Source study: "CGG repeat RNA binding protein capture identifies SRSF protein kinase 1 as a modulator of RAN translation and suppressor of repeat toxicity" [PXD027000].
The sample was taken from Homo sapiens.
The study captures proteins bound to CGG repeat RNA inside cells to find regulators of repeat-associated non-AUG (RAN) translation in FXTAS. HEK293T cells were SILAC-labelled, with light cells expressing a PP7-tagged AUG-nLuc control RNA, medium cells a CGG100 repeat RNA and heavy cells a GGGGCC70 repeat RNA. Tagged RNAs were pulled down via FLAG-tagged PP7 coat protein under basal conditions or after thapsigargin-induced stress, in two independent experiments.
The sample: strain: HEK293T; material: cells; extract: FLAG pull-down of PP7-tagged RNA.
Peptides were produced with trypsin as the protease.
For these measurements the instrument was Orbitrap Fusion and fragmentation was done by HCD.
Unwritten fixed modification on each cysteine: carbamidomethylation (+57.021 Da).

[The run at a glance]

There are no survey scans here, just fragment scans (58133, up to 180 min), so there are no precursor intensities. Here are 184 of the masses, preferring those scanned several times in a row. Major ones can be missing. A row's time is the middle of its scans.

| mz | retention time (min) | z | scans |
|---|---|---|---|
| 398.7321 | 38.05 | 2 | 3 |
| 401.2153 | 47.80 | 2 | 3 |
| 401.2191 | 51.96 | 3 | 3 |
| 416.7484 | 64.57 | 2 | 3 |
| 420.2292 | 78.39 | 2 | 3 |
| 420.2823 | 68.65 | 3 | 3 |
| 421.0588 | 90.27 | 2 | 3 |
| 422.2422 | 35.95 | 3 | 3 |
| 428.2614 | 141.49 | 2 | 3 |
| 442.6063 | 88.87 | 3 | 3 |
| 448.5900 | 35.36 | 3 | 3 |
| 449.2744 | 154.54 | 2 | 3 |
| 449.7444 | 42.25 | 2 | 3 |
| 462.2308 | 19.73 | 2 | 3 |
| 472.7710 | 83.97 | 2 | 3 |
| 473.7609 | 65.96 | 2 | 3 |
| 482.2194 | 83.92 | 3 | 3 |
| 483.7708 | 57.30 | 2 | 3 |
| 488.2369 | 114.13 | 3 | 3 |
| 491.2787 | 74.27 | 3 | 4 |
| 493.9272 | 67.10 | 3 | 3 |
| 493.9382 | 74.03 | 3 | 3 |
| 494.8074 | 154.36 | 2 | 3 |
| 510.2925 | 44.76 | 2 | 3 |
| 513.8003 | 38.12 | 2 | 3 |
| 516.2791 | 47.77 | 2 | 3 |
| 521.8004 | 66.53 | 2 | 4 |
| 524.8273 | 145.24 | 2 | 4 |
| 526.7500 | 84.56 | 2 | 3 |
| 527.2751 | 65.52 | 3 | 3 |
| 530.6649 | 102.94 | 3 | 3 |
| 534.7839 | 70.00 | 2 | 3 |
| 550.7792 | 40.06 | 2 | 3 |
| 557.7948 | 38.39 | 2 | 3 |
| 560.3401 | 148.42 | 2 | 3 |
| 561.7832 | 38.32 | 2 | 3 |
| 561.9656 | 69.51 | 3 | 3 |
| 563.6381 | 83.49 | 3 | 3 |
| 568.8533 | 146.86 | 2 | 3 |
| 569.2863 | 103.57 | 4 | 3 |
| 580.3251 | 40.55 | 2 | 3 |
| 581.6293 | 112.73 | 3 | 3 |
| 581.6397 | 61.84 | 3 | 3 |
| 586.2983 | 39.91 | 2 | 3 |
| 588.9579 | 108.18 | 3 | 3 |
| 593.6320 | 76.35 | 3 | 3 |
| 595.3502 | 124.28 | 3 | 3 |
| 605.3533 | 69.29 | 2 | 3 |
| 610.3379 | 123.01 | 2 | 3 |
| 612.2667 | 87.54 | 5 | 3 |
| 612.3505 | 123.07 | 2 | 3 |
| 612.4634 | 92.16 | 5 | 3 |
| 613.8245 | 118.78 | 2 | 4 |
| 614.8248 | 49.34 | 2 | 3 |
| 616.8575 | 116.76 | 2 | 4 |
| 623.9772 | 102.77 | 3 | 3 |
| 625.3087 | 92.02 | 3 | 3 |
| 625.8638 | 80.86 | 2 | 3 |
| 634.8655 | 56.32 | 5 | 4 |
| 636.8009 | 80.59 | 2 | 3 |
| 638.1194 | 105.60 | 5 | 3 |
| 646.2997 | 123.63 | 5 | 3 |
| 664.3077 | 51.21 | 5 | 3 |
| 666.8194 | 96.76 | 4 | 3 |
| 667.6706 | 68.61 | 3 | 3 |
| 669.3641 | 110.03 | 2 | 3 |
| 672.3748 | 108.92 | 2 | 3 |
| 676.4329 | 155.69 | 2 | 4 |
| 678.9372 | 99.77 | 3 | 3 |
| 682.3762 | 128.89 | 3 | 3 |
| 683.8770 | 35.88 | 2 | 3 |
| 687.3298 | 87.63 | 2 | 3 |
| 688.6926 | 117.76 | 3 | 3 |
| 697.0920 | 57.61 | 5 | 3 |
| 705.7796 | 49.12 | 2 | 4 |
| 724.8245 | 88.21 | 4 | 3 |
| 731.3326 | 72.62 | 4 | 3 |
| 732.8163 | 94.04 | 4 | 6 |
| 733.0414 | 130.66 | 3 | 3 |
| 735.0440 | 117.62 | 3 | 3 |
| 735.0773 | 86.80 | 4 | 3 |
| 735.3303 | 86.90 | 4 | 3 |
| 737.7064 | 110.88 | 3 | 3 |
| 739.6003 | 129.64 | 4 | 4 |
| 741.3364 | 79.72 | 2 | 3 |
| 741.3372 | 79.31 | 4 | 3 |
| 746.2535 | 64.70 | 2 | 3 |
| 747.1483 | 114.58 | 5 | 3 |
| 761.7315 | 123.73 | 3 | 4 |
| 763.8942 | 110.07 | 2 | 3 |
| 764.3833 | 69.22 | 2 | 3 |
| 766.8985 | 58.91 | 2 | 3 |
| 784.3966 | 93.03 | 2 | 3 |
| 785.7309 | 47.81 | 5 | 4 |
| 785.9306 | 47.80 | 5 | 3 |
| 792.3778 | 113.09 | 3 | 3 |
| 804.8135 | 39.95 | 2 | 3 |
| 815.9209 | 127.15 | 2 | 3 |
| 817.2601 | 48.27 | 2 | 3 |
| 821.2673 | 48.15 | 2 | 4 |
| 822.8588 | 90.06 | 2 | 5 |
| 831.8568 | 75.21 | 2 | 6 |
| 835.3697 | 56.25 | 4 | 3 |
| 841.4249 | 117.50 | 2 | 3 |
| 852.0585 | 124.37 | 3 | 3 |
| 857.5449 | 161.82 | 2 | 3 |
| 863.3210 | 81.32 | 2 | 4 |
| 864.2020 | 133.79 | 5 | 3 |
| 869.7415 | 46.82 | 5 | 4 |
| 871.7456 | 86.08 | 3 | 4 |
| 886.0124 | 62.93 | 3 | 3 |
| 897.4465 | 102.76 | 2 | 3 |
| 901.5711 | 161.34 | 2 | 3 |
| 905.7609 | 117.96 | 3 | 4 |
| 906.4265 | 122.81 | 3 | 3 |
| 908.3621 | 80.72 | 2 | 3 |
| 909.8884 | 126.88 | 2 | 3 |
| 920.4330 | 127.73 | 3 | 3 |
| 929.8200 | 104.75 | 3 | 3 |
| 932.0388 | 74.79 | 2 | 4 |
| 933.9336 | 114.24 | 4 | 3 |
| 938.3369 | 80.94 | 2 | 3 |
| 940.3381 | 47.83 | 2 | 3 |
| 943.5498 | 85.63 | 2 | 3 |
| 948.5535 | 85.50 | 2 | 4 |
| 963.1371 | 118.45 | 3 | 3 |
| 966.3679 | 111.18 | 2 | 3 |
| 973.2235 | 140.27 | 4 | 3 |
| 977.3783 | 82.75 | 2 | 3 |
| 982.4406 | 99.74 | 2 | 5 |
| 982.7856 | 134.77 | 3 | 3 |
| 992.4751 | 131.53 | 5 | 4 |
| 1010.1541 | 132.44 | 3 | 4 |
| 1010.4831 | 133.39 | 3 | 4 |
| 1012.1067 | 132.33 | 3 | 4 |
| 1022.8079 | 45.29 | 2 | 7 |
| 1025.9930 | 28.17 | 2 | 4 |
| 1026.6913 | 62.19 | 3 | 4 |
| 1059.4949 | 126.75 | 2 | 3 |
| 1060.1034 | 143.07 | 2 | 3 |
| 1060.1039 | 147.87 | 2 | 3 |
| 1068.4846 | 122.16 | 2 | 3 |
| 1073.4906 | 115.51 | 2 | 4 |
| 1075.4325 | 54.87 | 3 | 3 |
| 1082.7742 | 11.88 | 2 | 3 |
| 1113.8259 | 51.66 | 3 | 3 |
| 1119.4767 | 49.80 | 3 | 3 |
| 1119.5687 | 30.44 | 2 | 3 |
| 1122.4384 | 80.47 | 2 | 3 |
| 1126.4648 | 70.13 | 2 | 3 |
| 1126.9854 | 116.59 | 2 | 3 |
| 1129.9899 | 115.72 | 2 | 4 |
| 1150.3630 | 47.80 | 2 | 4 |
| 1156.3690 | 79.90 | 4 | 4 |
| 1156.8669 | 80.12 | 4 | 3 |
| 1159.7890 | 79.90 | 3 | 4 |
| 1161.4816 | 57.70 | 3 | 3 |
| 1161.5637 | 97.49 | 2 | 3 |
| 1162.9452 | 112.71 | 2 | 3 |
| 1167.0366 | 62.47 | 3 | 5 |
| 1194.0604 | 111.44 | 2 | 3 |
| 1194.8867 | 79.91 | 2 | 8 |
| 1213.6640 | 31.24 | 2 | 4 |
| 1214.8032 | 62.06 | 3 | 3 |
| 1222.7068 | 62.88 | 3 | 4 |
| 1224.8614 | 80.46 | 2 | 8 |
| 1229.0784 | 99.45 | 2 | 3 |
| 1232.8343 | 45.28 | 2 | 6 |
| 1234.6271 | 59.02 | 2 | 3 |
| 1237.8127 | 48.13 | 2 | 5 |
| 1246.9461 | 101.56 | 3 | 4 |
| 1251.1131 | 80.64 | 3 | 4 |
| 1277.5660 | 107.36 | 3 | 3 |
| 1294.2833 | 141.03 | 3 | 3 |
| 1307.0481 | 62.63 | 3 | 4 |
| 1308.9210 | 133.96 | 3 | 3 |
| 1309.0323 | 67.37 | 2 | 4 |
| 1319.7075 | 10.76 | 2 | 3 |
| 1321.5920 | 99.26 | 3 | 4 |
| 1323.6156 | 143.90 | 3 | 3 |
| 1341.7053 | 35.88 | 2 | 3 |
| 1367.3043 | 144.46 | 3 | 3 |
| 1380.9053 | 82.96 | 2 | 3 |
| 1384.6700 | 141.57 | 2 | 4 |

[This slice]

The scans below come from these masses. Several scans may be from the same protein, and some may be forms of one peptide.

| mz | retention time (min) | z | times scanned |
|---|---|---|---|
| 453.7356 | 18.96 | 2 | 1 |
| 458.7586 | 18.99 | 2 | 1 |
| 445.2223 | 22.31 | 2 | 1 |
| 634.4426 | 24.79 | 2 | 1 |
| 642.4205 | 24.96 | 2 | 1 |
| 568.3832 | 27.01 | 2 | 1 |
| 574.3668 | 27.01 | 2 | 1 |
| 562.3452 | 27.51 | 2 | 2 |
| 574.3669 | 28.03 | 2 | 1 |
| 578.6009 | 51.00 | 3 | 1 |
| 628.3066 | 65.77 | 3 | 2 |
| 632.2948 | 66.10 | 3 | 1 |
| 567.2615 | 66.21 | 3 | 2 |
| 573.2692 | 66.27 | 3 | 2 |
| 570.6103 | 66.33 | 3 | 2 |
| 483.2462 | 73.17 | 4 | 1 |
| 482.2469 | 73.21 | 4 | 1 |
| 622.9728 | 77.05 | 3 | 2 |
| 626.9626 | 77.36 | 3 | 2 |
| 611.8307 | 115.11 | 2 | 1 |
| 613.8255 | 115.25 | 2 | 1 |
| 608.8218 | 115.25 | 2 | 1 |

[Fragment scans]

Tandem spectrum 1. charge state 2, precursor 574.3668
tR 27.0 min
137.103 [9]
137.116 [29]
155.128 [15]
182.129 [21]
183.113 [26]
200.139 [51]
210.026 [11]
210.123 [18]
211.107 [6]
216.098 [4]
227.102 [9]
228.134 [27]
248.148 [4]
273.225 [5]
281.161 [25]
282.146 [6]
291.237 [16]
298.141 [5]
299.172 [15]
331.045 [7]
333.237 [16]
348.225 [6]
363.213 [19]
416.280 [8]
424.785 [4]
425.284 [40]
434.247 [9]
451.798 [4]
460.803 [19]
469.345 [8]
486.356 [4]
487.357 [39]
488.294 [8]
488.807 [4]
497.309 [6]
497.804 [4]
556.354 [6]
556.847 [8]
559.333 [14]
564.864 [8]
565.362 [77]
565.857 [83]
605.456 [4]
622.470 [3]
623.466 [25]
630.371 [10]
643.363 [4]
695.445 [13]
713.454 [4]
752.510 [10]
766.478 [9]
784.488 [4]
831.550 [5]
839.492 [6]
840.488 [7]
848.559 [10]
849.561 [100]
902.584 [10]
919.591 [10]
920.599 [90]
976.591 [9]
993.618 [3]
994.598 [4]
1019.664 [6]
Peptide candidates:
1. QVAPEK[Label:13C(6)15N(2)]PVK[Label:13C(6)15N(2)]K[Label:13C(6)15N(2)] [99%]
Source protein: Activated RNA polymerase II transcriptional coactivator p15 (SUB1, P53999)
Peak labels: 155.128 is y1 | 291.237 is y2 | 487.357 is y4 | 623.466 is y5 | 752.510 is y6 | 849.561 is y7 | 425.284 is y7²⁺ | 920.599 is y8 | 460.803 is y8²⁺ | 1019.664 is y9 | 228.134 is b2 | 299.172 is b3 | 497.309 is b9²⁺ | 137.116 is y1-H2O | 273.225 is y2-H2O | 469.345 is y4-H2O | 831.550 is y7-H2O | 416.280 is y7-H2O²⁺ | 902.584 is y8-H2O | 451.798 is y8-H2O²⁺ | 210.123 is b2-H2O | 211.107 is b2-NH3 | 281.161 is b3-H2O | 282.146 is b3-NH3 | 643.363 is b6-H2O | 839.492 is b8-H2O | 200.139 is a2 | 565.362 is precursor-H2O²⁺ | 565.857 is precursor-NH3²⁺ | 227.102 is int. PE | 298.141 is int. APE | 333.237 is int. K[Label:13C(6)15N(2)]PV | 363.213 is int. PEK[Label:13C(6)15N(2)] | 434.247 is int. APEK[Label:13C(6)15N(2)] | 559.333 is int. PEK[Label:13C(6)15N(2)]PV | 695.445 is int. PEK[Label:13C(6)15N(2)]PVK[Label:13C(6)15N(2)] | 840.488 is b8-H2O+i

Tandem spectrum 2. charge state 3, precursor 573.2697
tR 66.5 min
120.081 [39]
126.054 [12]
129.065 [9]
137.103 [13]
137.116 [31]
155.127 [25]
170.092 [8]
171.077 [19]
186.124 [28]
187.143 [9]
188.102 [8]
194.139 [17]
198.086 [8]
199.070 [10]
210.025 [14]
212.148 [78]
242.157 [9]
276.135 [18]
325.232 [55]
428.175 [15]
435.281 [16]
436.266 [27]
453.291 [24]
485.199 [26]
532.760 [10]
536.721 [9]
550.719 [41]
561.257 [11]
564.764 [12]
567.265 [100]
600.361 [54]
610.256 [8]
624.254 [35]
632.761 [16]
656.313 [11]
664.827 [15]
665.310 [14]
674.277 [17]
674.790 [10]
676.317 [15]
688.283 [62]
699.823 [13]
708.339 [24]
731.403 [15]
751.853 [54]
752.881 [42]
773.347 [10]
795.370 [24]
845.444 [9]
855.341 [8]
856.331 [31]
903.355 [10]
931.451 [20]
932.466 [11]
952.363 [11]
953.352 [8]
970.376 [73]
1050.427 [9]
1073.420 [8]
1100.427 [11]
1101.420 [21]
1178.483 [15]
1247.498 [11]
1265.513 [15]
Peptide candidates:
1. QSSSSR[Label:13C(6)15N(4)]DDNMFQIGK[Label:13C(6)15N(2)] [99%]
Source protein: Activated RNA polymerase II transcriptional coactivator p15 (SUB1, P53999)
Peak labels: 155.127 is y1 | 212.148 is y2 | 325.232 is y3 | 453.291 is y4 | 600.361 is y5 | 731.403 is y6 | 845.444 is y7 | 664.827 is y11²⁺ | 708.339 is y12²⁺ | 751.853 is y13²⁺ | 795.370 is y14²⁺ | 1265.513 is b11 | 137.116 is y1-H2O | 194.139 is y2-H2O | 435.281 is y4-H2O | 436.266 is y4-NH3 | 656.313 is y11-NH3²⁺ | 699.823 is y12-NH3²⁺ | 198.086 is b2-H2O | 199.070 is b2-NH3 | 855.341 is b8-H2O | 856.331 is b8-NH3 | 428.175 is b8-H2O²⁺ | 970.376 is b9-NH3 | 485.199 is b9-H2O²⁺ | 1100.427 is b10-H2O | 1101.420 is b10-NH3 | 550.719 is b10-H2O²⁺ | 1247.498 is b11-H2O | 624.254 is b11-H2O²⁺ | 688.283 is b12-H2O²⁺ | 188.102 is a2 | 567.265 is precursor-H2O³⁺ | 276.135 is int. FQ | 120.081 is immonium F

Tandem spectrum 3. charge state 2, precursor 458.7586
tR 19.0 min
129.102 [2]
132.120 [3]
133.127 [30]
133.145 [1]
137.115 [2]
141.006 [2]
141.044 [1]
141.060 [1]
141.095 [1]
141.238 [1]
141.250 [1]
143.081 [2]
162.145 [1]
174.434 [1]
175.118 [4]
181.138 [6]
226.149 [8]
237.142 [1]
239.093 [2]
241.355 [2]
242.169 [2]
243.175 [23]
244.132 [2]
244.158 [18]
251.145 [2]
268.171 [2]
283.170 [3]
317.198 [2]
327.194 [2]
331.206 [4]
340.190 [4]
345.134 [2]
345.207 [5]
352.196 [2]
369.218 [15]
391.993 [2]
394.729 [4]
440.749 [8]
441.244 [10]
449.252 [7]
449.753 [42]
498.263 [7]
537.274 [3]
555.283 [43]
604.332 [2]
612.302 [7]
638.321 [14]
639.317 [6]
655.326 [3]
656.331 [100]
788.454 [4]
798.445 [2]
Peptide candidates:
1. QK[Label:2H(4)]TGETSR[Label:13C(6)] [99%]
Source protein: Activated RNA polymerase II transcriptional coactivator p15 (SUB1, P53999)
Peak labels: 181.138 is y1 | 268.171 is y2 | 369.218 is y3 | 498.263 is y4 | 555.283 is y5 | 656.331 is y6 | 788.454 is y7 | 394.729 is y7²⁺ | 251.145 is y2-NH3 | 352.196 is y3-NH3 | 537.274 is y5-H2O | 638.321 is y6-H2O | 243.175 is b2-H2O | 244.158 is b2-NH3 | 345.207 is b3-NH3 | 449.753 is precursor-H2O²⁺

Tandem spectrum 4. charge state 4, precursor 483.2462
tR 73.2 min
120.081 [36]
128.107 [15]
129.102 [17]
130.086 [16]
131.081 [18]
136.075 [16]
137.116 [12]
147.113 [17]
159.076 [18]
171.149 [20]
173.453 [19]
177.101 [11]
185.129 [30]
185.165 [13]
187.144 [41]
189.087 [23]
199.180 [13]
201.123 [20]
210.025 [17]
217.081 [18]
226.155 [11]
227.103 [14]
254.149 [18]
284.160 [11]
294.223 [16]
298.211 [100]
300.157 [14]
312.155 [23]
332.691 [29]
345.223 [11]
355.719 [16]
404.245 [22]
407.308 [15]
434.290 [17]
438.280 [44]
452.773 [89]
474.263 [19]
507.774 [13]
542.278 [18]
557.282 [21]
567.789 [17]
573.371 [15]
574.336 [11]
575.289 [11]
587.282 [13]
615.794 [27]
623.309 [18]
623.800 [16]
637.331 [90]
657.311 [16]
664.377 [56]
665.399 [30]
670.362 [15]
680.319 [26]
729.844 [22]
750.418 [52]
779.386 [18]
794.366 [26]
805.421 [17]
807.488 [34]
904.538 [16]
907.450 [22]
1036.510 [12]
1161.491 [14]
Peptide candidates:
1. TGTIVVEGHELHDEDIR[Label:13C(6)15N(4)] [99%]
Source protein: Isoleucine--tRNA ligase, cytoplasmic (IARS1, P41252)
Peak labels: 185.129 is y1 | 298.211 is y2 | 542.278 is y4 | 657.311 is y5 | 794.366 is y6 | 907.450 is y7 | 1036.510 is y8 | 587.282 is y9²⁺ | 615.794 is y10²⁺ | 680.319 is y11²⁺ | 729.844 is y12²⁺ | 779.386 is y13²⁺ | 159.076 is b2 | 637.331 is b12²⁺ | 131.081 is a2

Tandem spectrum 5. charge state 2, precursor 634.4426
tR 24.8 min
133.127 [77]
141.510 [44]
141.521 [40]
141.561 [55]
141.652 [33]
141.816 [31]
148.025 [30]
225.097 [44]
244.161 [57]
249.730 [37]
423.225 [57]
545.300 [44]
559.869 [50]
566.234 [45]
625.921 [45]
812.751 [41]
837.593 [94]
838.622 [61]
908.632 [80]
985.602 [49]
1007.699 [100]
Peptide candidates:
1. K[Label:2H(4)]QVAPEK[Label:2H(4)]PVK[Label:2H(4)]K[Label:2H(4)] [80%]
2. none of these [20%]
Source protein: Activated RNA polymerase II transcriptional coactivator p15 (SUB1, P53999), if the peptide is right
Peak labels: 837.593 is y7 | 908.632 is y8 | 1007.699 is y9 | 133.127 is y1-H2O | 559.869 is y10-NH3²⁺ | 244.161 is b2-NH3 | 625.921 is precursor-NH3²⁺

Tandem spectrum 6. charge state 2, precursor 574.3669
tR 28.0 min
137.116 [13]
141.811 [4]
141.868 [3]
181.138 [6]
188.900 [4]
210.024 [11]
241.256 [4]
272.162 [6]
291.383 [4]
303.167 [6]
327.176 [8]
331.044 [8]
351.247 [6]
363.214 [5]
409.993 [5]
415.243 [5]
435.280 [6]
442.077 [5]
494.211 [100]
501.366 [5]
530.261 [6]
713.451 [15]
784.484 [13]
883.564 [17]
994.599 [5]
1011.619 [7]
Peptide candidates:
1. K[Label:13C(6)15N(2)]QVAPEK[Label:13C(6)15N(2)]PVK[Label:13C(6)15N(2)] [99%]
Source protein: Activated RNA polymerase II transcriptional coactivator p15 (SUB1, P53999)
Peak labels: 351.247 is y3 | 713.451 is y6 | 784.484 is y7 | 883.564 is y8 | 1011.619 is y9 | 435.280 is b4 | 137.116 is y1-H2O | 994.599 is y9-NH3 | 363.214 is int. PEK[Label:13C(6)15N(2)]

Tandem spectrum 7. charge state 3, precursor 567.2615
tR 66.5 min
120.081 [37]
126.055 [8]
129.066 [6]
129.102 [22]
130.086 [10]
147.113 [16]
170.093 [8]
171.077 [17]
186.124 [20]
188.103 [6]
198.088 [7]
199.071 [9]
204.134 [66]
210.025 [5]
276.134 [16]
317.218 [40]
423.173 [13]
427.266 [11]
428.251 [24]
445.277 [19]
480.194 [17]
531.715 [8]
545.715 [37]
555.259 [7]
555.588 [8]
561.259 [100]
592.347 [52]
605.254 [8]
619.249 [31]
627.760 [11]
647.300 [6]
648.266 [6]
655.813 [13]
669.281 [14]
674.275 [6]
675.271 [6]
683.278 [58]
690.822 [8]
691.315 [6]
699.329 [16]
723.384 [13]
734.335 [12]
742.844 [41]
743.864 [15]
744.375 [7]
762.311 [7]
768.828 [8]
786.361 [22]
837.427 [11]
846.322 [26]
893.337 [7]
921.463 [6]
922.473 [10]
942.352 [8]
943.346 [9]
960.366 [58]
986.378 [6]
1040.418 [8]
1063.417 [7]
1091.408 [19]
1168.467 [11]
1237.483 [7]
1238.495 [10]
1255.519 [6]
Relative to scan 2, the neutral mass is about 18.02 Da lighter. Shifted by that mass, divided by the ion's charge: that scan's y11²⁺ to 655.813, y12²⁺ to 699.329, y13²⁺ to 742.844, y14²⁺ to 786.361.
Peptide candidates:
1. QSSSSRDDNMFQIGK [99%]
Source protein: Activated RNA polymerase II transcriptional coactivator p15 (SUB1, P53999)
Peak labels: 147.113 is y1 | 204.134 is y2 | 317.218 is y3 | 445.277 is y4 | 592.347 is y5 | 723.384 is y6 | 837.427 is y7 | 655.813 is y11²⁺ | 699.329 is y12²⁺ | 742.844 is y13²⁺ | 786.361 is y14²⁺ | 129.102 is y1-H2O | 130.086 is y1-NH3 | 186.124 is y2-H2O | 427.266 is y4-H2O | 428.251 is y4-NH3 | 647.300 is y11-NH3²⁺ | 734.335 is y13-NH3²⁺ | 198.088 is b2-H2O | 199.071 is b2-NH3 | 846.322 is b8-NH3 | 423.173 is b8-H2O²⁺ | 960.366 is b9-NH3 | 480.194 is b9-H2O²⁺ | 1091.408 is b10-NH3 | 545.715 is b10-H2O²⁺ | 1237.483 is b11-H2O | 619.249 is b11-H2O²⁺ | 683.278 is b12-H2O²⁺ | 768.828 is b14-NH3²⁺ | 188.103 is a2 | 561.259 is precursor-H2O³⁺ | 276.134 is int. FQ | 120.081 is immonium F | 1238.495 is b11-H2O+i

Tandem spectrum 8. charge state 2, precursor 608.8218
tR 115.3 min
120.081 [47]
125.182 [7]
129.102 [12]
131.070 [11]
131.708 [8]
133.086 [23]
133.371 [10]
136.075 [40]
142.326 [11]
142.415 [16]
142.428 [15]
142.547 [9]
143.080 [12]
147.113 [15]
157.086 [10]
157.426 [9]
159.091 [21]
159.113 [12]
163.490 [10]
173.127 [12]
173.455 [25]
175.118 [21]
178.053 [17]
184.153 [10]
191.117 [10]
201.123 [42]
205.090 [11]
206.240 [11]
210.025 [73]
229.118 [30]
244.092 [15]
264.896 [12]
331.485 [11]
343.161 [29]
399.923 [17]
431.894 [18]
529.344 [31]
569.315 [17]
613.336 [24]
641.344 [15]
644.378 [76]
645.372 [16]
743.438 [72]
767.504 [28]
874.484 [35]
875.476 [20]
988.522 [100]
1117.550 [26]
Peptide candidates:
1. VENMVDQLLR [99%]
Source protein: Isoleucine--tRNA ligase, cytoplasmic (IARS1, P41252)
Peak labels: 175.118 is y1 | 529.344 is y4 | 644.378 is y5 | 743.438 is y6 | 874.484 is y7 | 988.522 is y8 | 229.118 is b2 | 343.161 is b3 | 201.123 is a2 | 244.092 is int. EN

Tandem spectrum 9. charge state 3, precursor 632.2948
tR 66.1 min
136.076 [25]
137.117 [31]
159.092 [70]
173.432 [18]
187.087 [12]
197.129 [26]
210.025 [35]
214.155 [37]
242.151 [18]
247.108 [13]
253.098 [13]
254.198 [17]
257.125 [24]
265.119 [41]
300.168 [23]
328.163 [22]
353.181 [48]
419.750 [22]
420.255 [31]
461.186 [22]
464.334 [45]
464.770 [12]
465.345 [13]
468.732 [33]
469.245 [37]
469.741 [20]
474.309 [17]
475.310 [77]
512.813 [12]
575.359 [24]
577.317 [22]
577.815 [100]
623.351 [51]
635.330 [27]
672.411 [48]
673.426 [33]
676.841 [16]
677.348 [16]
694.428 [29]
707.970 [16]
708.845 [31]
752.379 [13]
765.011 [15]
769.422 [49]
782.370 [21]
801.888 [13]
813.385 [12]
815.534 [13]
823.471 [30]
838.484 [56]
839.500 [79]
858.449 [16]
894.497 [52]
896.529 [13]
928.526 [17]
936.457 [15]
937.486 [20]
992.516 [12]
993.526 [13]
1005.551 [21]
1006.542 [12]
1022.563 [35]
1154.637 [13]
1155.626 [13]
Peptide candidates:
1. EYWM[Oxidation]DPEGEMK[Label:13C(6)15N(2)]PGR[Label:13C(6)15N(4)]K[Label:13C(6)15N(2)] [85%]
2. none of these [15%]
Source protein: Activated RNA polymerase II transcriptional coactivator p15 (SUB1, P53999)
Peak labels: 475.310 is y4 | 928.526 is y8 | 464.770 is y8²⁺ | 1154.637 is y10 | 577.815 is y10²⁺ | 635.330 is y11²⁺ | 708.845 is y12²⁺ | 801.888 is y13²⁺ | 137.117 is y1-H2O | 461.186 is b3-H2O | 265.119 is a2 | 136.076 is immonium Y | 159.092 is immonium W

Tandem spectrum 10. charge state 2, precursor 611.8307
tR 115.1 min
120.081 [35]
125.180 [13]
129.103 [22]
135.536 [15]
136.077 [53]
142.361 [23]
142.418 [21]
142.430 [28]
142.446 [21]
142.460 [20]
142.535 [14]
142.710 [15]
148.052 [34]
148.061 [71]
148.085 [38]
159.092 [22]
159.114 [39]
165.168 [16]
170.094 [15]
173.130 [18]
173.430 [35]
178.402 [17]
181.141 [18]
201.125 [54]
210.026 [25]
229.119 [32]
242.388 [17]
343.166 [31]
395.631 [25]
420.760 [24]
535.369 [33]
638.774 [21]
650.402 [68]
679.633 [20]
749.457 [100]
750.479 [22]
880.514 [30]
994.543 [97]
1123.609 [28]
Relative to scan 8, the neutral mass is about 6.02 Da heavier. Recurring here: that scan's b2 and b3. Moved by the same mass: scan 8's y1 to 181.141, y4 to 535.369, y5 to 650.402, y6 to 749.457, y7 to 880.514.
Peptide candidates:
1. VENMVDQLLR[Label:13C(6)] [99%]
Source protein: Isoleucine--tRNA ligase, cytoplasmic (IARS1, P41252)
Peak labels: 181.141 is y1 | 535.369 is y4 | 650.402 is y5 | 749.457 is y6 | 880.514 is y7 | 994.543 is y8 | 1123.609 is y9 | 229.119 is b2 | 343.166 is b3 | 201.125 is a2

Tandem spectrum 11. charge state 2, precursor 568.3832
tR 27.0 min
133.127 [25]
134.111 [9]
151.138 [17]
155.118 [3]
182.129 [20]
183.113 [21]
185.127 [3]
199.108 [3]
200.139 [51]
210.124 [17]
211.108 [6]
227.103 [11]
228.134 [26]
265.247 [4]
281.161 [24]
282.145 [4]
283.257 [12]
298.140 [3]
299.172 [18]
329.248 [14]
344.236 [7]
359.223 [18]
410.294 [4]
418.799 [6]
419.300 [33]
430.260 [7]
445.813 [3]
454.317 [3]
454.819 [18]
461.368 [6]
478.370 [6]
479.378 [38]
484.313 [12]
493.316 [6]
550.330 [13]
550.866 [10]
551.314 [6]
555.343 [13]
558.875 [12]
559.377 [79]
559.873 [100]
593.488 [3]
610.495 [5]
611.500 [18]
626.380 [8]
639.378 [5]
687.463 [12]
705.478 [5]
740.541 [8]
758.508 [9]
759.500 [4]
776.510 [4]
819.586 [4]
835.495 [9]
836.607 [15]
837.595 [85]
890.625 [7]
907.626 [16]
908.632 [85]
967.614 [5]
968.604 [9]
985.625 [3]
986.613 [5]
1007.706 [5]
Against scan 1, the neutral mass is about 11.97 Da lighter. Recurring here: scan 1's b2 and b3. Moved by the same mass, divided by the ion's charge: scan 1's y5 to 611.500, y6 to 740.541, y7 to 837.595, y7²⁺ to 419.300, y8 to 908.632.
Peptide candidates:
1. QVAPEK[Label:2H(4)]PVK[Label:2H(4)]K[Label:2H(4)] [99%]
Source protein: Activated RNA polymerase II transcriptional coactivator p15 (SUB1, P53999)
Peak labels: 151.138 is y1 | 283.257 is y2 | 479.378 is y4 | 611.500 is y5 | 740.541 is y6 | 837.595 is y7 | 419.300 is y7²⁺ | 908.632 is y8 | 454.819 is y8²⁺ | 1007.706 is y9 | 228.134 is b2 | 299.172 is b3 | 985.625 is b9 | 493.316 is b9²⁺ | 133.127 is y1-H2O | 134.111 is y1-NH3 | 265.247 is y2-H2O | 461.368 is y4-H2O | 819.586 is y7-H2O | 410.294 is y7-H2O²⁺ | 890.625 is y8-H2O | 445.813 is y8-H2O²⁺ | 210.124 is b2-H2O | 211.108 is b2-NH3 | 281.161 is b3-H2O | 282.145 is b3-NH3 | 639.378 is b6-H2O | 835.495 is b8-H2O | 967.614 is b9-H2O | 968.604 is b9-NH3 | 484.313 is b9-H2O²⁺ | 200.139 is a2 | 559.377 is precursor-H2O²⁺ | 559.873 is precursor-NH3²⁺ | 199.108 is int. PE-CO | 227.103 is int. PE | 298.140 is int. APE | 329.248 is int. K[Label:2H(4)]PV | 359.223 is int. PEK[Label:2H(4)] | 430.260 is int. APEK[Label:2H(4)] | 555.343 is int. PEK[Label:2H(4)]PV | 687.463 is int. PEK[Label:2H(4)]PVK[Label:2H(4)]

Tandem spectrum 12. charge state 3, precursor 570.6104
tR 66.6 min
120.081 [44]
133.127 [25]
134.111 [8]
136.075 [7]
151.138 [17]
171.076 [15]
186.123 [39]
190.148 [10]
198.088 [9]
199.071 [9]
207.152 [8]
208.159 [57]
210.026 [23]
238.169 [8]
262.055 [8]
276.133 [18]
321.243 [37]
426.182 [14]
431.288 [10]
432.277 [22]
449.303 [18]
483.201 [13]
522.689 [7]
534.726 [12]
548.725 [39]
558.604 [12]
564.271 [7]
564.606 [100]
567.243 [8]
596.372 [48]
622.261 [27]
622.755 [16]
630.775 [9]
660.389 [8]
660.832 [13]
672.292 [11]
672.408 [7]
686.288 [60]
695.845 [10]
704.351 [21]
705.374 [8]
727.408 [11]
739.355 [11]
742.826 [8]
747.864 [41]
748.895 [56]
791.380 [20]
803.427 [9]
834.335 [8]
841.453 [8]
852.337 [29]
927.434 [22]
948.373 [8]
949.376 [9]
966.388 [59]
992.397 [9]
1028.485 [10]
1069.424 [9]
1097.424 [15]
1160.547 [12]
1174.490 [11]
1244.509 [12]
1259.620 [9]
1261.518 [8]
Compared with scan 7, the neutral mass is about 10.05 Da heavier. Moved by the same mass, divided by the ion's charge: scan 7's y11²⁺ to 660.832, y12²⁺ to 704.351, y13²⁺ to 747.864, y14²⁺ to 791.380.
Peptide candidates:
1. QSSSSR[Label:13C(6)]DDNMFQIGK[Label:2H(4)] [99%]
Source protein: Activated RNA polymerase II transcriptional coactivator p15 (SUB1, P53999)
Peak labels: 151.138 is y1 | 208.159 is y2 | 321.243 is y3 | 449.303 is y4 | 596.372 is y5 | 727.408 is y6 | 841.453 is y7 | 660.832 is y11²⁺ | 704.351 is y12²⁺ | 747.864 is y13²⁺ | 791.380 is y14²⁺ | 1261.518 is b11 | 133.127 is y1-H2O | 134.111 is y1-NH3 | 190.148 is y2-H2O | 431.288 is y4-H2O | 432.277 is y4-NH3 | 739.355 is y13-NH3²⁺ | 198.088 is b2-H2O | 199.071 is b2-NH3 | 852.337 is b8-NH3 | 426.182 is b8-H2O²⁺ | 966.388 is b9-NH3 | 483.201 is b9-H2O²⁺ | 1097.424 is b10-NH3 | 548.725 is b10-H2O²⁺ | 622.261 is b11-H2O²⁺ | 622.755 is b11-NH3²⁺ | 686.288 is b12-H2O²⁺ | 742.826 is b13-H2O²⁺ | 564.606 is precursor-H2O³⁺ | 276.133 is int. FQ | 120.081 is immonium F

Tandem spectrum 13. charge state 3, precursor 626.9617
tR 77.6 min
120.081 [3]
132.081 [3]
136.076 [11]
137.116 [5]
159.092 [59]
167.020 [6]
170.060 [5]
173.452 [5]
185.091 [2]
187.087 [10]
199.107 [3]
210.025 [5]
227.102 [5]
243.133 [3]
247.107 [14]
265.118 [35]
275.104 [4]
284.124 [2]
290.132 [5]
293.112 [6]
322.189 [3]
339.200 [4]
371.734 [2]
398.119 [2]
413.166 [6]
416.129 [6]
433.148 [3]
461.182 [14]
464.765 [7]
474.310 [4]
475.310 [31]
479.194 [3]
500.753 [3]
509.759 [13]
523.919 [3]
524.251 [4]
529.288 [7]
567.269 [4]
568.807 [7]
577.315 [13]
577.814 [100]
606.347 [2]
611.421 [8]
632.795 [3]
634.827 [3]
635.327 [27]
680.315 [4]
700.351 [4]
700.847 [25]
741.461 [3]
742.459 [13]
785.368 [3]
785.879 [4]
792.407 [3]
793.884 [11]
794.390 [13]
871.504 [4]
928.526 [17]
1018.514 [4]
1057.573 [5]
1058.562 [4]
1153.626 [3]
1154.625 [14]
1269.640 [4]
Against scan 9, this peptide measures about 16.00 Da lighter. Shared peaks include that scan's y4, y8, y8²⁺, y10, y10²⁺ and y11²⁺. Moved by the same mass, divided by the ion's charge: that scan's y12²⁺ to 700.847, y13²⁺ to 793.884.
Peptide candidates:
1. EYWMDPEGEMK[Label:13C(6)15N(2)]PGR[Label:13C(6)15N(4)]K[Label:13C(6)15N(2)] [99%]
Source protein: Activated RNA polymerase II transcriptional coactivator p15 (SUB1, P53999)
Peak labels: 475.310 is y4 | 611.421 is y5 | 742.459 is y6 | 371.734 is y6²⁺ | 871.504 is y7 | 928.526 is y8 | 464.765 is y8²⁺ | 1057.573 is y9 | 529.288 is y9²⁺ | 1154.625 is y10 | 577.814 is y10²⁺ | 1269.640 is y11 | 635.327 is y11²⁺ | 700.847 is y12²⁺ | 793.884 is y13²⁺ | 293.112 is b2 | 479.194 is b3 | 137.116 is y1-H2O | 568.807 is y10-H2O²⁺ | 785.368 is y13-NH3²⁺ | 275.104 is b2-H2O | 461.182 is b3-H2O | 265.118 is a2 | 199.107 is int. PE-CO | 227.102 is int. PE | 284.124 is int. PEG | 413.166 is int. PEGE | 680.315 is int. PEGEMK[Label:13C(6)15N(2)] | 136.076 is immonium Y | 159.092 is immonium W | 794.390 is y13²⁺+i

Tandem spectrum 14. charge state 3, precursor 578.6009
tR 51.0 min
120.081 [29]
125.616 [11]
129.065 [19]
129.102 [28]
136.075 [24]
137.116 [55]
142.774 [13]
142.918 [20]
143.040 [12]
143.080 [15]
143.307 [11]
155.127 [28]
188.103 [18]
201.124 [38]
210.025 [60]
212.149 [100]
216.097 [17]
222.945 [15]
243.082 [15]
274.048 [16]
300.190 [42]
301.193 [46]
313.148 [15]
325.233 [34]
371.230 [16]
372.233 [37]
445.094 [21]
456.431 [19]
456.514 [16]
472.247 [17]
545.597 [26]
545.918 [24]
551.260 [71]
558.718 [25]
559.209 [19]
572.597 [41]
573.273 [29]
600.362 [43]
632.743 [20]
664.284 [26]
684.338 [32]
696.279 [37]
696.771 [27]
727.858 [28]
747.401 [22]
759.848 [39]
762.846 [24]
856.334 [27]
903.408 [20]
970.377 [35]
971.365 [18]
Against scan 2, this peptide measures about 15.99 Da heavier. Shared peaks include scan 2's y1, y2, y3 and y5. Shifted by that mass, divided by the ion's charge: that scan's y6 to 747.401, y13²⁺ to 759.848.
Peptide candidates:
1. QSSSSR[Label:13C(6)15N(4)]DDNM[Oxidation]FQIGK[Label:13C(6)15N(2)] [85%]
2. none of these [15%]
Source protein: Activated RNA polymerase II transcriptional coactivator p15 (SUB1, P53999)
Peak labels: 155.127 is y1 | 212.149 is y2 | 325.233 is y3 | 600.362 is y5 | 747.401 is y6 | 759.848 is y13²⁺ | 216.097 is b2 | 137.116 is y1-H2O | 727.858 is y13-CH4SO²⁺ | 313.148 is b6-H2O²⁺ | 856.334 is b8-NH3 | 970.377 is b9-NH3 | 558.718 is b10-H2O²⁺ | 559.209 is b10-NH3²⁺ | 632.743 is b11-NH3²⁺ | 696.279 is b12-H2O²⁺ | 696.771 is b12-NH3²⁺ | 188.103 is a2 | 572.597 is precursor-H2O³⁺ | 120.081 is immonium F

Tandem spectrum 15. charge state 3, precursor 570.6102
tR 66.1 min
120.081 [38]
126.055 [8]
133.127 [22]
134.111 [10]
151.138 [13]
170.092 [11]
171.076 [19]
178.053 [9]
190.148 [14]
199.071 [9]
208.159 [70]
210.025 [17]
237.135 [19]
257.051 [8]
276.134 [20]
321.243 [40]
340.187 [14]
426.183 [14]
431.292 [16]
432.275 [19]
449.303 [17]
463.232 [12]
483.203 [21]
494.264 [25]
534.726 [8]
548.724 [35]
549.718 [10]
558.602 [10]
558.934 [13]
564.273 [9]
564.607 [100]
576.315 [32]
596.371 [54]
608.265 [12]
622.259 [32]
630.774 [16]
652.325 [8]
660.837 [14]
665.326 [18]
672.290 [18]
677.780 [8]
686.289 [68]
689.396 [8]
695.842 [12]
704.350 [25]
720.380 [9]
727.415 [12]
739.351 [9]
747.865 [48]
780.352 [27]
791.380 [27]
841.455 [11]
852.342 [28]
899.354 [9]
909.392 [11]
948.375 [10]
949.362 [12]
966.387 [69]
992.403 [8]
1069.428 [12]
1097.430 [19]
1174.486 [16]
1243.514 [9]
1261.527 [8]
The same precursor as scan 12. Shared peaks include scan 12's y4, y5, y6, y7, y11²⁺, y12²⁺, y13²⁺ and y14²⁺.
Peptide candidates:
1. QSSSSR[Label:13C(6)]DDNMFQIGK[Label:2H(4)] [99%]
Source protein: Activated RNA polymerase II transcriptional coactivator p15 (SUB1, P53999)
Peak labels: 151.138 is y1 | 208.159 is y2 | 321.243 is y3 | 449.303 is y4 | 596.371 is y5 | 727.415 is y6 | 841.455 is y7 | 660.837 is y11²⁺ | 704.350 is y12²⁺ | 747.865 is y13²⁺ | 791.380 is y14²⁺ | 1261.527 is b11 | 780.352 is b14²⁺ | 133.127 is y1-H2O | 134.111 is y1-NH3 | 190.148 is y2-H2O | 431.292 is y4-H2O | 432.275 is y4-NH3 | 652.325 is y11-NH3²⁺ | 695.842 is y12-NH3²⁺ | 739.351 is y13-NH3²⁺ | 199.071 is b2-NH3 | 852.342 is b8-NH3 | 426.183 is b8-H2O²⁺ | 966.387 is b9-NH3 | 483.203 is b9-H2O²⁺ | 1097.430 is b10-NH3 | 548.724 is b10-H2O²⁺ | 1243.514 is b11-H2O | 622.259 is b11-H2O²⁺ | 686.289 is b12-H2O²⁺ | 564.607 is precursor-H2O³⁺ | 276.134 is int. FQ | 120.081 is immonium F

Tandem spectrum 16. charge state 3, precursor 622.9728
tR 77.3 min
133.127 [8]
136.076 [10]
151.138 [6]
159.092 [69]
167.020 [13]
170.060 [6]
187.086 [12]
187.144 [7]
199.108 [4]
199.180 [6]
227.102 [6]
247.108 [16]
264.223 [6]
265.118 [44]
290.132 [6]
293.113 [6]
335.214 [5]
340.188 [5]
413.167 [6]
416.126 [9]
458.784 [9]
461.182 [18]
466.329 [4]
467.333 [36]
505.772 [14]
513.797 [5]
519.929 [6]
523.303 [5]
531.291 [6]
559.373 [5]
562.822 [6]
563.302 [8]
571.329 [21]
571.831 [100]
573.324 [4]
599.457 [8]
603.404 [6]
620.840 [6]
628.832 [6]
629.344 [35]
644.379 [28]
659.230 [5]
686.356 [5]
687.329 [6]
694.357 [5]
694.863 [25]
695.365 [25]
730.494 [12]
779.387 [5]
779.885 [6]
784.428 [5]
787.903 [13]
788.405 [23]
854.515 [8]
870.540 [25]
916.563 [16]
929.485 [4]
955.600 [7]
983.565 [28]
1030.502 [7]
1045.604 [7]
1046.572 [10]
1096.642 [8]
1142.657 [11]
Relative to scan 13, the neutral mass is about 11.97 Da lighter. The peaks in common include that scan's b2. Moved by the same mass, divided by the ion's charge: scan 13's y5 to 599.457, y6 to 730.494, y8 to 916.563, y8²⁺ to 458.784, y9 to 1045.604.
Peptide candidates:
1. EYWMDPEGEMK[Label:2H(4)]PGR[Label:13C(6)]K[Label:2H(4)] [99%]
Source protein: Activated RNA polymerase II transcriptional coactivator p15 (SUB1, P53999)
Peak labels: 151.138 is y1 | 467.333 is y4 | 599.457 is y5 | 730.494 is y6 | 916.563 is y8 | 458.784 is y8²⁺ | 1045.604 is y9 | 523.303 is y9²⁺ | 1142.657 is y10 | 571.831 is y10²⁺ | 629.344 is y11²⁺ | 694.863 is y12²⁺ | 787.903 is y13²⁺ | 293.113 is b2 | 133.127 is y1-H2O | 562.822 is y10-H2O²⁺ | 686.356 is y12-NH3²⁺ | 779.387 is y13-NH3²⁺ | 461.182 is b3-H2O | 265.118 is a2 | 199.108 is int. PE-CO | 227.102 is int. PE | 413.167 is int. PEGE | 136.076 is immonium Y | 159.092 is immonium W | 695.365 is y12²⁺+i | 779.885 is y13-NH3²⁺+i | 788.405 is y13²⁺+i

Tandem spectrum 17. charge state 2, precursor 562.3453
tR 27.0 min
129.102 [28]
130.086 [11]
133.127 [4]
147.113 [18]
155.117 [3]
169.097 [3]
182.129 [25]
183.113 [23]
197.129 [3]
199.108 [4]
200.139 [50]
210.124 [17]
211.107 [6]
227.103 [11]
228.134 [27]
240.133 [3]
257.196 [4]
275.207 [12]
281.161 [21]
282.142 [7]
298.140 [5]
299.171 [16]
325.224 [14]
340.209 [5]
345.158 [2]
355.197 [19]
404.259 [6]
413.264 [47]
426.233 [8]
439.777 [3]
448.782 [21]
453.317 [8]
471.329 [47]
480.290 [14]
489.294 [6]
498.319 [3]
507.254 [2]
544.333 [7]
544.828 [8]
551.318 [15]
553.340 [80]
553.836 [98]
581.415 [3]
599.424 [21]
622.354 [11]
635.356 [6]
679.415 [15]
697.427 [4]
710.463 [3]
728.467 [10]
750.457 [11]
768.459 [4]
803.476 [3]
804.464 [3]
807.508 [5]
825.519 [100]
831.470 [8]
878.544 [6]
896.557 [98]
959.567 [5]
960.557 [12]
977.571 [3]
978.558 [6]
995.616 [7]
Relative to scan 11, this peptide measures about 12.08 Da lighter. The peaks in common include that scan's b2 and b3. Shifted by that mass, divided by the ion's charge: scan 11's y5 to 599.424, y6 to 728.467, y7 to 825.519, y7²⁺ to 413.264, y8 to 896.557.
Peptide candidates:
1. QVAPEKPVKK [99%]
Source protein: Activated RNA polymerase II transcriptional coactivator p15 (SUB1, P53999)
Peak labels: 147.113 is y1 | 275.207 is y2 | 471.329 is y4 | 599.424 is y5 | 728.467 is y6 | 825.519 is y7 | 413.264 is y7²⁺ | 896.557 is y8 | 448.782 is y8²⁺ | 995.616 is y9 | 498.319 is y9²⁺ | 228.134 is b2 | 299.171 is b3 | 977.571 is b9 | 489.294 is b9²⁺ | 129.102 is y1-H2O | 130.086 is y1-NH3 | 257.196 is y2-H2O | 453.317 is y4-H2O | 710.463 is y6-H2O | 807.508 is y7-H2O | 404.259 is y7-H2O²⁺ | 878.544 is y8-H2O | 439.777 is y8-H2O²⁺ | 210.124 is b2-H2O | 211.107 is b2-NH3 | 281.161 is b3-H2O | 282.142 is b3-NH3 | 507.254 is b5-H2O | 635.356 is b6-H2O | 831.470 is b8-H2O | 959.567 is b9-H2O | 960.557 is b9-NH3 | 480.290 is b9-H2O²⁺ | 200.139 is a2 | 553.340 is precursor-H2O²⁺ | 553.836 is precursor-NH3²⁺ | 169.097 is int. AP | 197.129 is int. PV | 199.108 is int. PE-CO | 227.103 is int. PE | 298.140 is int. APE | 325.224 is int. KPV | 355.197 is int. PEK | 426.233 is int. APEK | 551.318 is int. PEKPV | 679.415 is int. PEKPVK

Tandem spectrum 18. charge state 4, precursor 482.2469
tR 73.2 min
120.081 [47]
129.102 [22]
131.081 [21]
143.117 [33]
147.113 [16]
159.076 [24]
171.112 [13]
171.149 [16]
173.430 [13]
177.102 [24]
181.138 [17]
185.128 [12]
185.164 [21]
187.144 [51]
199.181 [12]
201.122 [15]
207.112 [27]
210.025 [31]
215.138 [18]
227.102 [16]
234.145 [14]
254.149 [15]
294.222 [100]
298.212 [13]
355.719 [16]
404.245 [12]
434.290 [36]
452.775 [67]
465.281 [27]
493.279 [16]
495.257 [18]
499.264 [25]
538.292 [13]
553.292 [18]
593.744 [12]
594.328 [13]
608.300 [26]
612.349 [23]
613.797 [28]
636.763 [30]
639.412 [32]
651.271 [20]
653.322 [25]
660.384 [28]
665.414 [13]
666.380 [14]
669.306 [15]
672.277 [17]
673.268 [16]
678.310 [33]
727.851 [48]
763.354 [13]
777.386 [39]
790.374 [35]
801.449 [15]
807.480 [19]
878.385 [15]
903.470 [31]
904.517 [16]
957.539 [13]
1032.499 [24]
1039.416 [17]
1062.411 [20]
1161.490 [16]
Against scan 4, this peptide measures about 4.00 Da lighter. The peaks in common include that scan's b2. Shifted by that mass: that scan's y2 to 294.222, y4 to 538.292, y5 to 653.322, y6 to 790.374, y7 to 903.470.
Peptide candidates:
1. TGTIVVEGHELHDEDIR[Label:13C(6)] [99%]
Source protein: Isoleucine--tRNA ligase, cytoplasmic (IARS1, P41252)
Peak labels: 181.138 is y1 | 294.222 is y2 | 538.292 is y4 | 653.322 is y5 | 790.374 is y6 | 903.470 is y7 | 1032.499 is y8 | 613.797 is y10²⁺ | 678.310 is y11²⁺ | 727.851 is y12²⁺ | 777.386 is y13²⁺ | 159.076 is b2 | 669.306 is y11-H2O²⁺ | 131.081 is a2

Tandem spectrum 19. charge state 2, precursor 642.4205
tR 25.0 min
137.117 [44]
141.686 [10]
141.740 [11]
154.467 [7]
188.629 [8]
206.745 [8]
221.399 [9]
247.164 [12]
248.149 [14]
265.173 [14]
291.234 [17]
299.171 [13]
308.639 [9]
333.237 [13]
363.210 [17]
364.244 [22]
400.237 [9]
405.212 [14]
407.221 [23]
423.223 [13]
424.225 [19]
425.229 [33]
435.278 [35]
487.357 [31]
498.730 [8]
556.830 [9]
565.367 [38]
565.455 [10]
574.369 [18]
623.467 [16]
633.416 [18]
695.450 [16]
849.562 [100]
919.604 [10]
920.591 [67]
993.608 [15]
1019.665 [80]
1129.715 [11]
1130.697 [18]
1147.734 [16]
Relative to scan 6, the neutral mass is about 136.11 Da heavier. Shared peaks include scan 6's b4. Moved by the same mass: scan 6's y3 to 487.357 (y4 here), y6 to 849.562 (y7 here), y7 to 920.591 (y8 here), y8 to 1019.665 (y9 here), y9 to 1147.734 (y10 here).
Peptide candidates:
1. K[Label:13C(6)15N(2)]QVAPEK[Label:13C(6)15N(2)]PVK[Label:13C(6)15N(2)]K[Label:13C(6)15N(2)] [99%]
Source protein: Activated RNA polymerase II transcriptional coactivator p15 (SUB1, P53999)
Peak labels: 291.234 is y2 | 487.357 is y4 | 623.467 is y5 | 849.562 is y7 | 920.591 is y8 | 1019.665 is y9 | 1147.734 is y10 | 574.369 is y10²⁺ | 265.173 is b2 | 364.244 is b3 | 435.278 is b4 | 993.608 is b9 | 1129.715 is b10 | 565.367 is b10²⁺ | 137.117 is y1-H2O | 1130.697 is y10-NH3 | 247.164 is b2-H2O | 248.149 is b2-NH3 | 633.416 is precursor-H2O²⁺ | 299.171 is int. QVA | 333.237 is int. K[Label:13C(6)15N(2)]PV | 363.210 is int. PEK[Label:13C(6)15N(2)]

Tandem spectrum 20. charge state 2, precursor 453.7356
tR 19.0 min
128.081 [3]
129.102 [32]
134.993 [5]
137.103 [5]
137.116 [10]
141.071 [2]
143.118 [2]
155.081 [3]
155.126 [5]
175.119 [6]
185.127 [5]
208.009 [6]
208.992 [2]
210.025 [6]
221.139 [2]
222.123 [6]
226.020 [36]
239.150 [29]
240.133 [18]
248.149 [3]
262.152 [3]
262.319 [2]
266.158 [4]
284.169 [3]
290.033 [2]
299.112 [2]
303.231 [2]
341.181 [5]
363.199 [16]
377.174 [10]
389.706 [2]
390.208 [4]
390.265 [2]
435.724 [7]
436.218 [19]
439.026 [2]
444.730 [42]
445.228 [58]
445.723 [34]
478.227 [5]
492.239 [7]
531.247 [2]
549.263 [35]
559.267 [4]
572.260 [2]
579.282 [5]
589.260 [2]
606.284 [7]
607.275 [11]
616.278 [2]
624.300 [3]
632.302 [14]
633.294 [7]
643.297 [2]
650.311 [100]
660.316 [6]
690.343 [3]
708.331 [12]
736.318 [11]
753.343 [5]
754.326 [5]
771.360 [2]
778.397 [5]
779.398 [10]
Peptide candidates:
1. QKTGETSR [99%]
Source protein: Activated RNA polymerase II transcriptional coactivator p15 (SUB1, P53999)
Peak labels: 175.119 is y1 | 262.152 is y2 | 363.199 is y3 | 492.239 is y4 | 549.263 is y5 | 650.311 is y6 | 389.706 is y7²⁺ | 531.247 is y5-H2O | 632.302 is y6-H2O | 239.150 is b2-H2O | 240.133 is b2-NH3 | 341.181 is b3-NH3 | 444.730 is precursor-H2O²⁺

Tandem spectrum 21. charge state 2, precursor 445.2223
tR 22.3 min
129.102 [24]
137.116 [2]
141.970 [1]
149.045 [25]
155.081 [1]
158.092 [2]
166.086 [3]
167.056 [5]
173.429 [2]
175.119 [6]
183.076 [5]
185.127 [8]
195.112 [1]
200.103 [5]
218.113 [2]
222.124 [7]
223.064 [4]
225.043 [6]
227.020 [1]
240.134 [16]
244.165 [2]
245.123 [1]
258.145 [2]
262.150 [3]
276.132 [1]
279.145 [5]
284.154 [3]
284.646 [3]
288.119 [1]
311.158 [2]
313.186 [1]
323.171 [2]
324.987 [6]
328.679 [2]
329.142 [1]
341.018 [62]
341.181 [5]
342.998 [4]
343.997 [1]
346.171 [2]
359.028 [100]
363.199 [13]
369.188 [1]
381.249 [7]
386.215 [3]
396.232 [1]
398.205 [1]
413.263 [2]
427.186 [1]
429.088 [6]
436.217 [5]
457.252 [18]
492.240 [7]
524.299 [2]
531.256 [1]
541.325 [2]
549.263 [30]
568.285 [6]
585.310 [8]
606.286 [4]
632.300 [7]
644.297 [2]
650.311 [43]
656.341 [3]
Against scan 20, the neutral mass is about 17.03 Da lighter. Shared peaks include scan 20's y1, y2, y3, y4, y5 and y6.
Peptide candidates:
1. [Gln->pyro-Glu]-QKTGETSR [99%]
Source protein: Activated RNA polymerase II transcriptional coactivator p15 (SUB1, P53999)
Peak labels: 175.119 is y1 | 262.150 is y2 | 363.199 is y3 | 492.240 is y4 | 549.263 is y5 | 650.311 is y6 | 240.134 is b2 | 341.181 is b3 | 398.205 is b4 | 158.092 is y1-NH3 | 245.123 is y2-NH3 | 346.171 is y3-NH3 | 531.256 is y5-H2O | 632.300 is y6-H2O | 222.124 is b2-H2O | 323.171 is b3-H2O | 313.186 is a3 | 436.217 is precursor-H2O²⁺ | 288.119 is int. TGE

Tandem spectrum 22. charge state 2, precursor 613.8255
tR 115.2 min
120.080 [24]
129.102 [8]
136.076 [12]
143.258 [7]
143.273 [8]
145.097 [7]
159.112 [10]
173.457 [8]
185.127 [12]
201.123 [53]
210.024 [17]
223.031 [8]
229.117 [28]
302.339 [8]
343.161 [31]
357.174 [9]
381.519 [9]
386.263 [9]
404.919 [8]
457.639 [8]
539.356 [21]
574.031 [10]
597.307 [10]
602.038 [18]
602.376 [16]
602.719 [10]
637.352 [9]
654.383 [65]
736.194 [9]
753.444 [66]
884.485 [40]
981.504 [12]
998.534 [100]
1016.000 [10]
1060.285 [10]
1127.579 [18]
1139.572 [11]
Against scan 8, this peptide measures about 10.01 Da heavier. Shared peaks include that scan's b2 and b3. Shifted by that mass: scan 8's y1 to 185.127, y4 to 539.356, y5 to 654.383, y6 to 753.444, y7 to 884.485.
Peptide candidates:
1. VENMVDQLLR[Label:13C(6)15N(4)] [99%]
Source protein: Isoleucine--tRNA ligase, cytoplasmic (IARS1, P41252)
Peak labels: 185.127 is y1 | 539.356 is y4 | 654.383 is y5 | 753.444 is y6 | 884.485 is y7 | 998.534 is y8 | 1127.579 is y9 | 229.117 is b2 | 343.161 is b3 | 637.352 is y5-NH3 | 981.504 is y8-NH3 | 201.123 is a2 | 357.174 is int. DQL

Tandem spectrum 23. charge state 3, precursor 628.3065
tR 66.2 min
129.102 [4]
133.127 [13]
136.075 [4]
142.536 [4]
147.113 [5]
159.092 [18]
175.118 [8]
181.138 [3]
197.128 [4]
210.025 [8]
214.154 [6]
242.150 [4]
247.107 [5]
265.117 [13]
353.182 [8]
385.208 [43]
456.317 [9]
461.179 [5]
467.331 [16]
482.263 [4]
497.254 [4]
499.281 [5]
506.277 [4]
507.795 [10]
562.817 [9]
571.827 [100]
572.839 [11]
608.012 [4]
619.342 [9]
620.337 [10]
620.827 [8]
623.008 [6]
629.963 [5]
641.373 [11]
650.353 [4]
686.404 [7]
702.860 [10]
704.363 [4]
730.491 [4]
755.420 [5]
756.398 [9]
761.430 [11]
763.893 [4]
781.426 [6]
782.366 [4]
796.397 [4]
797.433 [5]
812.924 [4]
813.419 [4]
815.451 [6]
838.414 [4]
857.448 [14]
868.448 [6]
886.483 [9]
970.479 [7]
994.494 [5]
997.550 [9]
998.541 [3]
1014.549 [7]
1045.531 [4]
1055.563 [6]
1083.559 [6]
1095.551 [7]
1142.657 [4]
Peptide candidates:
1. EYWM[Oxidation]DPEGEMK[Label:2H(4)]PGR[Label:13C(6)]K[Label:2H(4)] [40%]
2. none of these [60%]
Source protein: Activated RNA polymerase II transcriptional coactivator p15 (SUB1, P53999), if the peptide is right
Peak labels: 467.331 is y4 | 730.491 is y6 | 1142.657 is y10 | 571.827 is y10²⁺ | 702.860 is y12²⁺ | 133.127 is y1-H2O | 562.817 is y10-H2O²⁺ | 620.337 is y11-H2O²⁺ | 620.827 is y11-NH3²⁺ | 461.179 is b3-H2O | 265.117 is a2 | 136.075 is immonium Y | 159.092 is immonium W

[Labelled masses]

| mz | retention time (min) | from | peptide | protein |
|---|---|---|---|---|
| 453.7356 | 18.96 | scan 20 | QKTGETSR | SUB1 |
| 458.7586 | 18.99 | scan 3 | QK[Label:2H(4)]TGETSR[Label:13C(6)] | SUB1 |
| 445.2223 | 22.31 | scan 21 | [Gln->pyro-Glu]-QKTGETSR | SUB1 |
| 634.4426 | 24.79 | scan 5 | K[Label:2H(4)]QVAPEK[Label:2H(4)]PVK[Label:2H(4)]K[Label:2H(4)] (uncertain) | SUB1, if the peptide is right |
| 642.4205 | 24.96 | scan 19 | K[Label:13C(6)15N(2)]QVAPEK[Label:13C(6)15N(2)]PVK[Label:13C(6)15N(2)]K[Label:13C(6)15N(2)] | SUB1 |
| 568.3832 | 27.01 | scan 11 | QVAPEK[Label:2H(4)]PVK[Label:2H(4)]K[Label:2H(4)] | SUB1 |
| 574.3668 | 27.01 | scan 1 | QVAPEK[Label:13C(6)15N(2)]PVK[Label:13C(6)15N(2)]K[Label:13C(6)15N(2)] | SUB1 |
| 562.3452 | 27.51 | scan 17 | QVAPEKPVKK | SUB1 |
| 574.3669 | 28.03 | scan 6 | K[Label:13C(6)15N(2)]QVAPEK[Label:13C(6)15N(2)]PVK[Label:13C(6)15N(2)] | SUB1 |
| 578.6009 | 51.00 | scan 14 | QSSSSR[Label:13C(6)15N(4)]DDNM[Oxidation]FQIGK[Label:13C(6)15N(2)] | SUB1 |
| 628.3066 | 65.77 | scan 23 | EYWM[Oxidation]DPEGEMK[Label:2H(4)]PGR[Label:13C(6)]K[Label:2H(4)] (only a guess) | SUB1, if the peptide is right |
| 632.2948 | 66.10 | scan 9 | EYWM[Oxidation]DPEGEMK[Label:13C(6)15N(2)]PGR[Label:13C(6)15N(4)]K[Label:13C(6)15N(2)] | SUB1 |
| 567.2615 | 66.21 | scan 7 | QSSSSRDDNMFQIGK | SUB1 |
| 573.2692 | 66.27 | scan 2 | QSSSSR[Label:13C(6)15N(4)]DDNMFQIGK[Label:13C(6)15N(2)] | SUB1 |
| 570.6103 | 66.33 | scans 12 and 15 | QSSSSR[Label:13C(6)]DDNMFQIGK[Label:2H(4)] | SUB1 |
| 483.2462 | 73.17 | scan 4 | TGTIVVEGHELHDEDIR[Label:13C(6)15N(4)] | IARS1 |
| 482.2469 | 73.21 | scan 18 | TGTIVVEGHELHDEDIR[Label:13C(6)] | IARS1 |
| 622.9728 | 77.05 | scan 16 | EYWMDPEGEMK[Label:2H(4)]PGR[Label:13C(6)]K[Label:2H(4)] | SUB1 |
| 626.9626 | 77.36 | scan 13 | EYWMDPEGEMK[Label:13C(6)15N(2)]PGR[Label:13C(6)15N(4)]K[Label:13C(6)15N(2)] | SUB1 |
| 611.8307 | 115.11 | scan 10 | VENMVDQLLR[Label:13C(6)] | IARS1 |
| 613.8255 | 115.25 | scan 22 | VENMVDQLLR[Label:13C(6)15N(4)] | IARS1 |
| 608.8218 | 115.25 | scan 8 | VENMVDQLLR | IARS1 |

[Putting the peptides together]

- Scans 1, 2, 3, 6, 7, 9, 11, 12, 13, 14, 15, 16, 17, 19, 20 and 21: 6 peptides of Activated RNA polymerase II transcriptional coactivator p15 (SUB1, P53999). These scans cover residues 29-47, 54-68 and 87-101 of its 127 residues. Scans 5 and 23 may belong here too.
- Scans 4, 8, 10, 18 and 22: 2 peptides of Isoleucine--tRNA ligase, cytoplasmic (IARS1, P41252). These scans cover residues 419-428 and 930-946 of its 1262 residues.